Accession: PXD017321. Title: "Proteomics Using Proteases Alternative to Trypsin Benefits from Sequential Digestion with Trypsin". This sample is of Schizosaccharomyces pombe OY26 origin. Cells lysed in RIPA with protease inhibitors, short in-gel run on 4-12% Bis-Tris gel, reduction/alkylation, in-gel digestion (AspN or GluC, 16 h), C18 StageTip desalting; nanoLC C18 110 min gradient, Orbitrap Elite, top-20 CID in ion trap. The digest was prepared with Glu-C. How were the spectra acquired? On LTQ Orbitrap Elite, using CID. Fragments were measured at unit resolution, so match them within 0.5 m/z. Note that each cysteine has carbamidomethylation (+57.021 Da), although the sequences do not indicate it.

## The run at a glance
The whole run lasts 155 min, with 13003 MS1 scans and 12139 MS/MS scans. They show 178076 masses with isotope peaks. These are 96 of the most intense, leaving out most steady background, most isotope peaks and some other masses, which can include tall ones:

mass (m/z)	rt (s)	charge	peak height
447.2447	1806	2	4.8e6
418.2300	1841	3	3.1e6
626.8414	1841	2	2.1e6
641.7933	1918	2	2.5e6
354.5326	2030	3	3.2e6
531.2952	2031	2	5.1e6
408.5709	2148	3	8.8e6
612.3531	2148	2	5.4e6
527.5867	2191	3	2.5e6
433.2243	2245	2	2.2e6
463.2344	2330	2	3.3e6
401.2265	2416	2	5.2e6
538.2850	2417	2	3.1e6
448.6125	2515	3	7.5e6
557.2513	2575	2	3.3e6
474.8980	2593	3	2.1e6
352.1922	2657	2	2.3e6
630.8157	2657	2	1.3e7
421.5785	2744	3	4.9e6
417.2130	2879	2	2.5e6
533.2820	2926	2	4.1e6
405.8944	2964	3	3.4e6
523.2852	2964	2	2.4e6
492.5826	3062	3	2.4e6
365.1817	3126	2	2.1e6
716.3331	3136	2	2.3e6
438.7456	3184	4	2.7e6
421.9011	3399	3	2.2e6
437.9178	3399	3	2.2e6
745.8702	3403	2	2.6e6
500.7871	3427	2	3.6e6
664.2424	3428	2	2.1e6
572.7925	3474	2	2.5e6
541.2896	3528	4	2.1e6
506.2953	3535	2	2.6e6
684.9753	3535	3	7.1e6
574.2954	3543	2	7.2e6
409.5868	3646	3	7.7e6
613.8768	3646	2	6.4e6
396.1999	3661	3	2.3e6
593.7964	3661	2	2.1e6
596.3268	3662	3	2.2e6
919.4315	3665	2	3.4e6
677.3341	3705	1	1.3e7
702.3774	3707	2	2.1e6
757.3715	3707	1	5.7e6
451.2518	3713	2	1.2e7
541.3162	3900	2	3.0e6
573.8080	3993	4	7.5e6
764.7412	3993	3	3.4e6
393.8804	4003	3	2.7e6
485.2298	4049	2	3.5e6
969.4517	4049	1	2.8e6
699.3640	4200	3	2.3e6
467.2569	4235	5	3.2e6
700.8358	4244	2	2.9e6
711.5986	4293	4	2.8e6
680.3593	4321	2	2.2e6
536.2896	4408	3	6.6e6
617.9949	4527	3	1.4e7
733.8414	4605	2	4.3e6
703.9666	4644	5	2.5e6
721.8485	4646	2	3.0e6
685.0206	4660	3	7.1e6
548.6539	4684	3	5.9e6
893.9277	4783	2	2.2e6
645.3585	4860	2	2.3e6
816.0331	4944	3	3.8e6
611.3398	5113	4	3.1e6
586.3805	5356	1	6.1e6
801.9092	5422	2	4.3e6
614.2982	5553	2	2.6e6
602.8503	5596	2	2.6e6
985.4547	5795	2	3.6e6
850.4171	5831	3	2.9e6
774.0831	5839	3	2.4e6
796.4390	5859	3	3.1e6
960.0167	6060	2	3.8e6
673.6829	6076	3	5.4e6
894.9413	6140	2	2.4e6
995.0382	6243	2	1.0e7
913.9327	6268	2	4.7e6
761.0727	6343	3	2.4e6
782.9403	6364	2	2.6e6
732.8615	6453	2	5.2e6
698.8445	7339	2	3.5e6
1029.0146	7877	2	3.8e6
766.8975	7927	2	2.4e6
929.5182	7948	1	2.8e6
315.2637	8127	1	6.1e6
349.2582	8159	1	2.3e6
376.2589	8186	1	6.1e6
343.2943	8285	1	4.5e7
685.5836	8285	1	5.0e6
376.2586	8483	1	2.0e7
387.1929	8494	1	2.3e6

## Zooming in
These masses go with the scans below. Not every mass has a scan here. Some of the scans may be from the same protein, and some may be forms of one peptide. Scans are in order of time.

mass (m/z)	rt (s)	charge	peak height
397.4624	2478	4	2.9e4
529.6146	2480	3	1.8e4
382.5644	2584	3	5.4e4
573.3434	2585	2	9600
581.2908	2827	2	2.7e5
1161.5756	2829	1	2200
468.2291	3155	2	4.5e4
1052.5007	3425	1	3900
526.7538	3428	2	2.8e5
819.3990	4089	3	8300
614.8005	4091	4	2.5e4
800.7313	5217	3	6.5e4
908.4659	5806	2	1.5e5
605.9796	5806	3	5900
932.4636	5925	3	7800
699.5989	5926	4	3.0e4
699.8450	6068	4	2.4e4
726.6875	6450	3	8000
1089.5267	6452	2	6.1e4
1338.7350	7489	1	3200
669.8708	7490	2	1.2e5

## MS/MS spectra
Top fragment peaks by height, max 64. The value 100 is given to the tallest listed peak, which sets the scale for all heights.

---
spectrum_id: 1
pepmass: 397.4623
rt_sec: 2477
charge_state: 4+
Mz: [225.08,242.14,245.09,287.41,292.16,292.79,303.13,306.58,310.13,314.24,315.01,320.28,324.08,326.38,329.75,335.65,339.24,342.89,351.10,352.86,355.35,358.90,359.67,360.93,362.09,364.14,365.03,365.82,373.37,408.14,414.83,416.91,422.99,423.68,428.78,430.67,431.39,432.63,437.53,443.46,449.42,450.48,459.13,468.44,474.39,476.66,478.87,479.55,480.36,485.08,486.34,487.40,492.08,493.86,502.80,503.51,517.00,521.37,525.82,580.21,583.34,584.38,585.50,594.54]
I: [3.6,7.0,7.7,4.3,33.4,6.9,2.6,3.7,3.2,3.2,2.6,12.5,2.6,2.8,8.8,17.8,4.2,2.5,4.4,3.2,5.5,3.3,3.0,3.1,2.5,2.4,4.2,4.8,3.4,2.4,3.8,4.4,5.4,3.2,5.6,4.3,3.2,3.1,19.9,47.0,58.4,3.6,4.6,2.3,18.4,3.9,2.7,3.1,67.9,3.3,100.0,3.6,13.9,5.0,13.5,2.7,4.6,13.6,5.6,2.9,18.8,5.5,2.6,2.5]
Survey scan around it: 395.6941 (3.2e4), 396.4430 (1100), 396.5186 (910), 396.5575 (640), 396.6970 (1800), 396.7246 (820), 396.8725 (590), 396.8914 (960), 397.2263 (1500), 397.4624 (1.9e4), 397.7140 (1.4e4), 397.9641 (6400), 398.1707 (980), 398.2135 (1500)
Peaks accounted for:
- y(4), 486.34
- y(13)+++, 449.42
- y(5)++, 292.16
- y(5), 583.34
- y(6)++ or b(10)+++, 335.65
- y(14)+++, 492.08
- b(10)++, 502.80
- y(2), 245.09
- b(2), 242.14
- y(5) isotope, 584.38
- y(4) isotope, 487.40
Interpretation: LQGTHSVHGSPLKPE (confident)
Protein: Probable transketolase (SPBC2G5.05, Q9URM2)

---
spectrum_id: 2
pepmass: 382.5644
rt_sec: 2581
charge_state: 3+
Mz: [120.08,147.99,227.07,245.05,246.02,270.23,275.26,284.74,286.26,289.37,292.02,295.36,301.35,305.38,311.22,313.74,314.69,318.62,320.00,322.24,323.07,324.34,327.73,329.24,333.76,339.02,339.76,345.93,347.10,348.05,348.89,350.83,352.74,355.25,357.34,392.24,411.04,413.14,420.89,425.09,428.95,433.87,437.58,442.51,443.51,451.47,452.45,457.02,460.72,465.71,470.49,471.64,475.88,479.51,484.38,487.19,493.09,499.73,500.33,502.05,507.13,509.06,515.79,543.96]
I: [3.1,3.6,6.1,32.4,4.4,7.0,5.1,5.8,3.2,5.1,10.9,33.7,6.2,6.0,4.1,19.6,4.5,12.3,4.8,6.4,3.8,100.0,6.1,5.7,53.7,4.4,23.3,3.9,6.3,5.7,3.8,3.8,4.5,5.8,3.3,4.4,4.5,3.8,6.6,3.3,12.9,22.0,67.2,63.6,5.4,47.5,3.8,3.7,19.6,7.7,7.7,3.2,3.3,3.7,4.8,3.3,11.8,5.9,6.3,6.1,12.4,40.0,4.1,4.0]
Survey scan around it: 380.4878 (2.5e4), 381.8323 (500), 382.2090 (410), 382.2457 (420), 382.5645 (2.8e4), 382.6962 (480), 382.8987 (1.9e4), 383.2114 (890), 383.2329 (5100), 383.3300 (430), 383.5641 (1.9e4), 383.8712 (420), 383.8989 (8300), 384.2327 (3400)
Peaks accounted for:
- b(7)-H2O++, 442.51
- b(8)+++, 333.76
- b(7)++, 451.47
- y(2), 245.05
- b(5)++, 313.74
- b(2), 270.23
- y(3), 392.24
- imm(F), 120.08
Interpretation: RILSRKFPE (fairly confident)
Protein: Probable transketolase (SPBC2G5.05, Q9URM2)

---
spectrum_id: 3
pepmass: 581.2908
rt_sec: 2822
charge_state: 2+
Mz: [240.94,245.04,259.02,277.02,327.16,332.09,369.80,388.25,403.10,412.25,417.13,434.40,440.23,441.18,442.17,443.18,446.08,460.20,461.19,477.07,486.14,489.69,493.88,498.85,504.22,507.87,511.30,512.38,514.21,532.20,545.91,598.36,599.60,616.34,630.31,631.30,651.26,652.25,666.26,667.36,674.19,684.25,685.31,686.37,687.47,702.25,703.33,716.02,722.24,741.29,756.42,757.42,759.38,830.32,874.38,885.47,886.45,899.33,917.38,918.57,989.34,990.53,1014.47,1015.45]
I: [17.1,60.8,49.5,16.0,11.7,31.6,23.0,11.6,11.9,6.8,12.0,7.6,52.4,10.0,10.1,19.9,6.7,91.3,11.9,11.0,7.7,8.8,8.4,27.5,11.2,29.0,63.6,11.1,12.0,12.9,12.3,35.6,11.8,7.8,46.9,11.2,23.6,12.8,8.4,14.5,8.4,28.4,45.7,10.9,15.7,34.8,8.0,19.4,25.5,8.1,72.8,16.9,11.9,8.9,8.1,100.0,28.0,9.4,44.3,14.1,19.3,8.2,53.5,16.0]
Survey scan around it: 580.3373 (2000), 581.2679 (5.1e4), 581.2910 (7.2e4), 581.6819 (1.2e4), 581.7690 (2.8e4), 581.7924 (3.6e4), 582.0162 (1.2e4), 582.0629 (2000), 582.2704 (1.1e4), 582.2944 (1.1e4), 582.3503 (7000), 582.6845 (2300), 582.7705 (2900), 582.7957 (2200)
Peaks accounted for:
- b(9), 885.47
- b(8), 756.42
- b(5), 511.30
- b(10), 1014.47
- b(4), 440.23
- y(2)-H2O, 259.02
- b(7), 685.31
- b(6), 598.36
- b(9) isotope, 886.45
- y(7), 722.24
- y(6), 651.26
- b(8) isotope, 757.42
- b(10) isotope, 1015.45
- y(2), 277.02
- b(7)-H2O, 667.36
- y(6) isotope, 652.25
- b(3), 327.16
- b(5) isotope, 512.38
- y(4), 477.07
- b(7) isotope, 686.37
- b(4) isotope, 441.18
- b(9)-H2O++, 434.40
- a(4), 412.25
Interpretation: RVAIASSAEEE (confident)
Protein: Probable transketolase (SPBC2G5.05, Q9URM2)

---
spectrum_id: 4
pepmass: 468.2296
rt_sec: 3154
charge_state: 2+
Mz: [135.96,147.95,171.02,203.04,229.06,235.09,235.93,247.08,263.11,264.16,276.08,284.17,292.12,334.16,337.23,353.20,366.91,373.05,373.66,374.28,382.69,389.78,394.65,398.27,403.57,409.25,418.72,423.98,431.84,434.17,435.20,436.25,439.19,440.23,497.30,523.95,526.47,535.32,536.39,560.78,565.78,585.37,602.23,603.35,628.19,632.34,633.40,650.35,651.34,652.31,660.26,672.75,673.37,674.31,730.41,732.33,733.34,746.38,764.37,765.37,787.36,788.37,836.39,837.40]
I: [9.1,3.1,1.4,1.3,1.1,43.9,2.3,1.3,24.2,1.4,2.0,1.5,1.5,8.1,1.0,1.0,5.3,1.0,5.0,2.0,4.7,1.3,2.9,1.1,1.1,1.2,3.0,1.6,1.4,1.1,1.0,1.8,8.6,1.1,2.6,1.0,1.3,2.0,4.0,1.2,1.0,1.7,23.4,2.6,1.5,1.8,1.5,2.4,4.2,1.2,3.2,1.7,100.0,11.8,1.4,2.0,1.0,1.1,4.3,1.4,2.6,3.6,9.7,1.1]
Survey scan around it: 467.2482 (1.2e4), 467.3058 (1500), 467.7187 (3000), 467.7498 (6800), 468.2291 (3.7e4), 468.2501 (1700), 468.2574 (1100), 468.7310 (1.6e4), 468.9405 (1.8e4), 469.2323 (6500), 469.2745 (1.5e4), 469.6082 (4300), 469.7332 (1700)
Peaks accounted for:
- y(5), 673.37
- a(2), 235.09
- b(2), 263.11
- y(4), 602.23
- y(5) isotope, 674.31
- y(6), 836.39
- imm(Y), 135.96
- y(3), 439.19
- b(3), 334.16
- b(6), 788.37
- b(5), 660.26
- y(1), 147.95
- y(6)++, 418.72
- b(6)++, 394.65
- b(4), 497.30
- y(4) isotope, 603.35
- y(6) isotope, 837.40
- y(3) isotope, 440.23
Interpretation: VYAYYKE (confident)
Protein: Probable transketolase (SPBC2G5.05, Q9URM2)

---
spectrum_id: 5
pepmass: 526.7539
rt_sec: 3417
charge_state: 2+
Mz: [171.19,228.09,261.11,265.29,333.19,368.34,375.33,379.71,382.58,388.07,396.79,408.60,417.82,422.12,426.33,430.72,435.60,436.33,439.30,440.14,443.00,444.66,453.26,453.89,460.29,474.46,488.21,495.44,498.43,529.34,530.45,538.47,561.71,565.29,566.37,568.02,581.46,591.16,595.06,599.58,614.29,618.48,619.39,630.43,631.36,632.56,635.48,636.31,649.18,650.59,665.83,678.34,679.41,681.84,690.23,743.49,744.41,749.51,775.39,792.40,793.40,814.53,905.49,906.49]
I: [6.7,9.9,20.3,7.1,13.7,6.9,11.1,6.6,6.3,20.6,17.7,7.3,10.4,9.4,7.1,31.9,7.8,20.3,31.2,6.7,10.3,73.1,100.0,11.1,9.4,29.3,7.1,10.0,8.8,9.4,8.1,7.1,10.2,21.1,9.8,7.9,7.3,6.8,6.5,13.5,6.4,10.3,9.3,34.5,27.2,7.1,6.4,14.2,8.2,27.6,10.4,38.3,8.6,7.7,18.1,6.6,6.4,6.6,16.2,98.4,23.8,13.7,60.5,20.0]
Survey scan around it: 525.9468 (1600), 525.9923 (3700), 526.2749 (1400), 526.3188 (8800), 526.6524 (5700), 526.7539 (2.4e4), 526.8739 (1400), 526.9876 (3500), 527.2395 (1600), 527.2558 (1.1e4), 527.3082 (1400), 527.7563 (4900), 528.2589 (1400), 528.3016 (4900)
Peaks accounted for:
- b(8)++, 453.26
- b(7), 792.40
- b(8), 905.49
- b(6), 678.34
- b(7) isotope, 793.40
- b(5), 565.29
- y(2), 261.11
- b(8) isotope, 906.49
- b(7)-NH3, 775.39
- y(7), 814.53
- y(3), 375.33
- b(5) isotope, 566.37
- b(6) isotope, 679.41
- y(4), 488.21
Interpretation: THNPDLNIE (confident)
Protein: Probable transketolase (SPBC2G5.05, Q9URM2)

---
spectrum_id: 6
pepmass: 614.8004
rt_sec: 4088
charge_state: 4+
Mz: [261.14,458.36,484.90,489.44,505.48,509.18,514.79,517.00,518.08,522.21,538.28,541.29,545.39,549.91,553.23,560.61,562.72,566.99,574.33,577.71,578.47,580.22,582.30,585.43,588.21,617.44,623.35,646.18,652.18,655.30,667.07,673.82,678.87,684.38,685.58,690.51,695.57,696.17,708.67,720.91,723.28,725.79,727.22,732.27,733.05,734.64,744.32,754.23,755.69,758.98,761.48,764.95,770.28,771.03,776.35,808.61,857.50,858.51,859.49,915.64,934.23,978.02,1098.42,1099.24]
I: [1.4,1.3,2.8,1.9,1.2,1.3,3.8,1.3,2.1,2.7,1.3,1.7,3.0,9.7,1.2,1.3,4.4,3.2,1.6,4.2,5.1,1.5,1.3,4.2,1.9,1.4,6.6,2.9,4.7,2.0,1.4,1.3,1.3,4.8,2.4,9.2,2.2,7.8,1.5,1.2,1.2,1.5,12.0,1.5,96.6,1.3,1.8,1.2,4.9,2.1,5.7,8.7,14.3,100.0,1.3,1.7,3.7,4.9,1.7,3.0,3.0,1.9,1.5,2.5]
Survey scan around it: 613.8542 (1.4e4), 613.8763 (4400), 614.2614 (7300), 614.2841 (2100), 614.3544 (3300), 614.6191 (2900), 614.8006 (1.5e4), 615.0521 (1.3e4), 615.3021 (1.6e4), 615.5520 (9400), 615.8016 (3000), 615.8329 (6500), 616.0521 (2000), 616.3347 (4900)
Peaks accounted for:
- b(18)+++, 733.05
- b(15)++, 934.23
- y(8), 915.64
Interpretation: YKKMYASYKQSYPDLSNQLE (fairly confident)
Protein: Probable transketolase (SPBC2G5.05, Q9URM2)

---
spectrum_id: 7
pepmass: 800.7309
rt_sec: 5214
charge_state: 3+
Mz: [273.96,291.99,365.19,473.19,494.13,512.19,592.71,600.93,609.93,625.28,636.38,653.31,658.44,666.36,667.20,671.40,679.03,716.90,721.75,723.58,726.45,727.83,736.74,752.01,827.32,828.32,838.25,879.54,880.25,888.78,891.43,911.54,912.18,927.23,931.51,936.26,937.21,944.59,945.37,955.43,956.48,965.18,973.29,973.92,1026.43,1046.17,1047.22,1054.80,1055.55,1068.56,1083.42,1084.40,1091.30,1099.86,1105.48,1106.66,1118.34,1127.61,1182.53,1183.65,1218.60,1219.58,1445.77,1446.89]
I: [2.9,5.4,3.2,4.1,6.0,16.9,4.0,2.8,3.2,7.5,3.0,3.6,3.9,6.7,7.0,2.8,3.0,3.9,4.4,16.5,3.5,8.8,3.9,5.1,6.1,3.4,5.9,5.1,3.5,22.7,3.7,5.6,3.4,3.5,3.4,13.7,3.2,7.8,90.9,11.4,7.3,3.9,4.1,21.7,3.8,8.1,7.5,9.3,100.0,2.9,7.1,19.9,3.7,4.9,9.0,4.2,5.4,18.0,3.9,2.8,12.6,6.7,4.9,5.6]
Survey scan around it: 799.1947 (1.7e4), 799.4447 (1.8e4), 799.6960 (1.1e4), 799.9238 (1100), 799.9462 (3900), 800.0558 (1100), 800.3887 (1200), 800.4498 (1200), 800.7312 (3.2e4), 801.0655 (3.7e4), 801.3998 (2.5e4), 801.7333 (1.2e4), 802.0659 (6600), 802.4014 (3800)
Peaks accounted for:
- b(17)++, 945.37
- b(16)++, 888.78
- b(18)++, 973.92
- y(5), 512.19
- b(13)++, 723.58
- b(17)-H2O++, 936.26
- b(11), 1218.60
- y(9), 955.43
- b(19)++, 1054.80
- b(10), 1105.48
- b(19)-H2O++, 1046.17
- y(6), 625.28
- y(9) isotope, 956.48
- b(6), 666.36
- b(11) isotope, 1219.58
- y(8), 827.32
- y(5)-H2O, 494.13
- b(13), 1445.77
- b(10) isotope, 1106.66
- y(11), 1182.53
- b(8), 891.43
- y(7), 726.45
- y(8) isotope, 828.32
- b(11)++, 609.93
- y(10), 1068.56
- y(11) isotope, 1183.65
Interpretation: AMSCTDKPTLINLKTTIGYGSE (confident)
Protein: Probable transketolase (SPBC2G5.05, Q9URM2)

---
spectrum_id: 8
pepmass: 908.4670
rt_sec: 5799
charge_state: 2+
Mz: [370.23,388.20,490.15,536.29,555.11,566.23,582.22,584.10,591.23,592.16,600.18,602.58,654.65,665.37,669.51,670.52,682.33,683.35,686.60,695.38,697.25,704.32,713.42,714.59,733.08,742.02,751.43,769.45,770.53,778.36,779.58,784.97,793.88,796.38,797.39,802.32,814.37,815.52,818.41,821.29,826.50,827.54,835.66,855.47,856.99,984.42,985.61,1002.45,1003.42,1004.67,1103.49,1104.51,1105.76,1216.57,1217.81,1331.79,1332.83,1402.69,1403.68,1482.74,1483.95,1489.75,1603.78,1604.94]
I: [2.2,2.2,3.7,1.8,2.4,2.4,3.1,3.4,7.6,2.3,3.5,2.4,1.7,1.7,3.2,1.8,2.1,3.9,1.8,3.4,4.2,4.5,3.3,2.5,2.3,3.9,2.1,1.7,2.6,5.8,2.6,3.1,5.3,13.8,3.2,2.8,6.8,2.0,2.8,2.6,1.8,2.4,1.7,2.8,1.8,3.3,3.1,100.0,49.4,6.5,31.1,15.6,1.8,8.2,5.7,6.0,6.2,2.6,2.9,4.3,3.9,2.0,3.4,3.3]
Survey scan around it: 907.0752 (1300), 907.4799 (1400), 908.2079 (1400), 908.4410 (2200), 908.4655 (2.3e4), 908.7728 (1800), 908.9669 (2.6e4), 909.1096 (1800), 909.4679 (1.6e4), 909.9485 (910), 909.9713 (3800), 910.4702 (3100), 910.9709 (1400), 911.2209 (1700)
Peaks accounted for:
- y(8), 1002.45
- y(8) isotope, 1003.42
- y(9), 1103.49
- y(9) isotope, 1104.51
- b(9)-H2O, 796.38
- y(10), 1216.57
- y(4), 591.23
- b(9), 814.37
- y(5), 704.32
- b(15), 1482.74
- y(3), 490.15
- b(7), 600.18
- y(15), 1603.78
- b(8)-H2O, 695.38
- y(15) isotope, 1604.94
- y(8)-H2O, 984.42
- b(8), 713.42
- b(9)-H2O isotope, 797.39
- b(7)-H2O, 582.22
- y(15)++, 802.32
- y(6), 818.41
- y(12), 1402.69
- y(4) isotope, 592.16
- b(9) isotope, 815.52
Interpretation: LVGGSADLTPSNLTRWE (confident)
Protein: Probable transketolase (SPBC2G5.05, Q9URM2)

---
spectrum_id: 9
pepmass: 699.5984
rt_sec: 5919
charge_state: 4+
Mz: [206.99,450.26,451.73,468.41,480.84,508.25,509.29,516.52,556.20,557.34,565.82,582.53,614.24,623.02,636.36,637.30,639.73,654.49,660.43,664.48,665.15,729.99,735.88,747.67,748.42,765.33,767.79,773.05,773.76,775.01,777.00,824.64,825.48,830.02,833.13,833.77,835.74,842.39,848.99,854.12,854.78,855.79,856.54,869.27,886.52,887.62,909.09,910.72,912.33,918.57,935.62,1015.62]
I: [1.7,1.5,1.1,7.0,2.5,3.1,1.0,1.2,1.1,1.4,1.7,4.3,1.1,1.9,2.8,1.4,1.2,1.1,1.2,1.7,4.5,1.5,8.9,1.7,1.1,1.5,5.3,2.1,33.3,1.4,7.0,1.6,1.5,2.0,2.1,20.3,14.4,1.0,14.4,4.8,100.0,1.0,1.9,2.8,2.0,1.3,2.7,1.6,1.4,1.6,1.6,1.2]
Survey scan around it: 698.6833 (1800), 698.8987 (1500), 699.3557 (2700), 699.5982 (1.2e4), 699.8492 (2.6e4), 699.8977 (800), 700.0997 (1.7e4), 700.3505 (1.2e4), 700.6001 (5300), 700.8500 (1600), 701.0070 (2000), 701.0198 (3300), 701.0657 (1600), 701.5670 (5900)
Peaks accounted for:
- y(23)+++, 854.78
- y(21)+++, 773.76
- y(15)++, 833.77
- y(22)+++, 835.74
- y(20)+++, 735.88
- y(8)++, 468.41
- y(10)++, 582.53
- y(4), 508.25
- y(5), 636.36
- y(16)++, 869.27
- y(24)+++, 909.09
- b(8)++, 480.84
- y(5) isotope, 637.30
- y(4) isotope, 509.29
Interpretation: AYGWNIVRVANGDTDLDGIEKGFRE (confident)
Protein: Probable transketolase (SPBC2G5.05, Q9URM2)

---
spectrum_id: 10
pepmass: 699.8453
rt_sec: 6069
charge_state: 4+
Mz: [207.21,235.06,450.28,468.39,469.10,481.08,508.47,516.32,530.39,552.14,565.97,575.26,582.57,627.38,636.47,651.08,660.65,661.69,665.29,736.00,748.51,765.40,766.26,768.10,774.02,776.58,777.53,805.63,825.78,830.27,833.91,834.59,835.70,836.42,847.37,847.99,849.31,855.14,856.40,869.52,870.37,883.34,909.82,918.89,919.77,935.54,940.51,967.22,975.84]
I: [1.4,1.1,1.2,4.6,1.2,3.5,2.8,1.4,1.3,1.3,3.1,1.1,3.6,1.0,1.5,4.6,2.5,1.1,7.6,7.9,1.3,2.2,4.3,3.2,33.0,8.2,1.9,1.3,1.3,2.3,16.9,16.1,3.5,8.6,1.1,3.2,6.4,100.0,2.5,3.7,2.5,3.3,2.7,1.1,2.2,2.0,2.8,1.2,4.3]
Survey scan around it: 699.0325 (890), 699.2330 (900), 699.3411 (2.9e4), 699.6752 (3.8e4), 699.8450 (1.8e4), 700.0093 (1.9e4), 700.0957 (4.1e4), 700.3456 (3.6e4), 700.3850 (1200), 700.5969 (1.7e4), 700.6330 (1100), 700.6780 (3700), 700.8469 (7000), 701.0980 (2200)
Against scan 9, the neutral mass is about 0.99 Da heavier. The peaks in common include that scan's y(8)++, y(15)++, y(16)++, y(21)+++ and y(23)+++.
Peaks accounted for:
- y(23)+++, 855.14
- y(21)+++, 774.02
- y(15)++, 833.91
- y(14)++, 776.58
- y(8)++, 468.39
- y(16)++, 869.52
- b(10)++, 565.97
- y(6), 765.40
- y(8), 935.54
Interpretation: AYGWNIVRVAN(+0.98)GDTDLDGIEKGFRE (leaning)
Protein: Probable transketolase (SPBC2G5.05, Q9URM2), if the peptide is right

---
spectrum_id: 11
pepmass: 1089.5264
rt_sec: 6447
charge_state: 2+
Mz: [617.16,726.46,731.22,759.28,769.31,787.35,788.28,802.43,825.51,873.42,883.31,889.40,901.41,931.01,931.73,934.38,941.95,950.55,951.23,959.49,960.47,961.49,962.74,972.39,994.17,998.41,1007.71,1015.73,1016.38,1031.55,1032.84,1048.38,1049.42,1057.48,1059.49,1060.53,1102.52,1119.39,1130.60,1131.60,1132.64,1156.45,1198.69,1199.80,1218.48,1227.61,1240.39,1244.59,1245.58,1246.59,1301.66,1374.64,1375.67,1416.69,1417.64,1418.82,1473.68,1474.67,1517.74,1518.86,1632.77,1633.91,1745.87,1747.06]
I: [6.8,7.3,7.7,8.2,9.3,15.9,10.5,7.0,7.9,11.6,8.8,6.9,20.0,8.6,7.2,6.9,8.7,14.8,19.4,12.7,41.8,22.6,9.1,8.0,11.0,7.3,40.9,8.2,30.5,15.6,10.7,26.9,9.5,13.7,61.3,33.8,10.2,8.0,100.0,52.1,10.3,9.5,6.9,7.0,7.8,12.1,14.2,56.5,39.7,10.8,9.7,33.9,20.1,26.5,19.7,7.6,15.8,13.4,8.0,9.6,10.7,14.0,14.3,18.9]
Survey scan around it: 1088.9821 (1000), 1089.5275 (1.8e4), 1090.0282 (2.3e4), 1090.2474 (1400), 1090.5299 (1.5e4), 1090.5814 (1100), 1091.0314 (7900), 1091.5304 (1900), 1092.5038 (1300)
Peaks accounted for:
- b(10), 1130.60
- b(9), 1059.49
- b(11), 1244.59
- b(10) isotope, 1131.60
- b(8), 960.47
- b(11) isotope, 1245.58
- y(13), 1374.64
- b(9) isotope, 1060.53
- y(10), 1048.38
- b(13), 1416.69
- b(8) isotope, 961.49
- y(13) isotope, 1375.67
- b(13) isotope, 1417.64
- b(16) isotope, 1747.06
- b(7)-NH3, 787.35
- y(14), 1473.68
- a(9), 1031.55
- b(16), 1745.87
- y(14) isotope, 1474.67
- b(18)++, 959.49
- b(11)-NH3, 1227.61
- b(16)++, 873.42
- b(15), 1632.77
- b(7)-NH3 isotope, 788.28
- b(12), 1301.66
- y(10) isotope, 1049.42
- b(17)++, 931.01
- y(18)++, 972.39
- b(14), 1517.74
- y(11), 1119.39
- y(12), 1218.48
- y(9), 934.38
Interpretation: AYGWNIVRVANGDTDLDGIE (confident)
Protein: Probable transketolase (SPBC2G5.05, Q9URM2)

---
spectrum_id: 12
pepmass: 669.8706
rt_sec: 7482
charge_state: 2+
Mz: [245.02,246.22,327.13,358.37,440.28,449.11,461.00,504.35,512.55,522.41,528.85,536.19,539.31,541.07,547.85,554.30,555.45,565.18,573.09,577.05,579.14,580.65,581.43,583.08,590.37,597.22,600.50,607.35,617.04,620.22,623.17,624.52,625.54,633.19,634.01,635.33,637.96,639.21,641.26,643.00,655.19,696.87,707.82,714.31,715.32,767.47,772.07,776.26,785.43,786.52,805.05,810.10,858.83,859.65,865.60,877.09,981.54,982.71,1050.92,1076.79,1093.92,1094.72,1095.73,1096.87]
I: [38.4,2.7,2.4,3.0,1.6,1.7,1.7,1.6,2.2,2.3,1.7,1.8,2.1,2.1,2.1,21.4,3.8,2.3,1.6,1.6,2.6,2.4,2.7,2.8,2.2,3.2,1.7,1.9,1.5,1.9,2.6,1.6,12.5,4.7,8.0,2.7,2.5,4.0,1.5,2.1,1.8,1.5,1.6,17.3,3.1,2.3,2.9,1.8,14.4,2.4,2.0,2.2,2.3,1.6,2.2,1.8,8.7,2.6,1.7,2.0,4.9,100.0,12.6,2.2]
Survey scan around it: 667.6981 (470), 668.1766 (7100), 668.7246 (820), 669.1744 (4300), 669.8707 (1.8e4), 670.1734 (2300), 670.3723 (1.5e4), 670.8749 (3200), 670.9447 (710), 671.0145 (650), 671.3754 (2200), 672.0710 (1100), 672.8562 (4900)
Peaks accounted for:
- b(10), 1094.72
- y(2), 245.02
- y(5), 554.30
- y(6), 714.31
- b(7), 785.43
- b(10) isotope, 1095.73
- b(6), 625.54
- b(9), 981.54
- y(5) isotope, 555.45
- y(6) isotope, 715.32
- y(3), 358.37
- b(9) isotope, 982.71
- b(7) isotope, 786.52
- b(7)-H2O, 767.47
Interpretation: IVLDALCPVLPE (fairly confident)
Protein: Probable transketolase (SPBC2G5.05, Q9URM2)

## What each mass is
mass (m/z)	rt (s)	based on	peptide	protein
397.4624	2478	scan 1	LQGTHSVHGSPLKPE	SPBC2G5.05
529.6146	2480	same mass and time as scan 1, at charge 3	LQGTHSVHGSPLKPE	SPBC2G5.05
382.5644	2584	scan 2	RILSRKFPE	SPBC2G5.05
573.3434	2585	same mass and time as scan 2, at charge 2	RILSRKFPE	SPBC2G5.05
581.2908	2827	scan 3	RVAIASSAEEE	SPBC2G5.05
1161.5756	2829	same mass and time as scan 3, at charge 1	RVAIASSAEEE	SPBC2G5.05
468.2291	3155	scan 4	VYAYYKE	SPBC2G5.05
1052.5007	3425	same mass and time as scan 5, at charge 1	THNPDLNIE	SPBC2G5.05
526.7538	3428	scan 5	THNPDLNIE	SPBC2G5.05
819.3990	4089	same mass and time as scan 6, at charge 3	YKKMYASYKQSYPDLSNQLE	SPBC2G5.05
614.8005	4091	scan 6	YKKMYASYKQSYPDLSNQLE	SPBC2G5.05
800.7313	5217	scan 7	AMSCTDKPTLINLKTTIGYGSE	SPBC2G5.05
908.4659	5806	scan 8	LVGGSADLTPSNLTRWE	SPBC2G5.05
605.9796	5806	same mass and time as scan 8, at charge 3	LVGGSADLTPSNLTRWE	SPBC2G5.05
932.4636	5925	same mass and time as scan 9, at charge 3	AYGWNIVRVANGDTDLDGIEKGFRE	SPBC2G5.05
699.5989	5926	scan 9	AYGWNIVRVANGDTDLDGIEKGFRE	SPBC2G5.05
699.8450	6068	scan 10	AYGWNIVRVAN(+0.98)GDTDLDGIEKGFRE (uncertain)	SPBC2G5.05, if the peptide is right
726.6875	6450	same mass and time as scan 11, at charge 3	AYGWNIVRVANGDTDLDGIE	SPBC2G5.05
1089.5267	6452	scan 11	AYGWNIVRVANGDTDLDGIE	SPBC2G5.05
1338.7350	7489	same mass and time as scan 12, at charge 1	IVLDALCPVLPE	SPBC2G5.05
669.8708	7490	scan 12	IVLDALCPVLPE	SPBC2G5.05

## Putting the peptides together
- Scans 1, 2, 3, 4, 5, 6, 7, 8, 9, 11 and 12: 11 peptides of Probable transketolase (SPBC2G5.05, Q9URM2). These scans cover residues 109-117, 214-275, 298-344 and 368-396 of its 685 residues. Scan 10 may belong here too.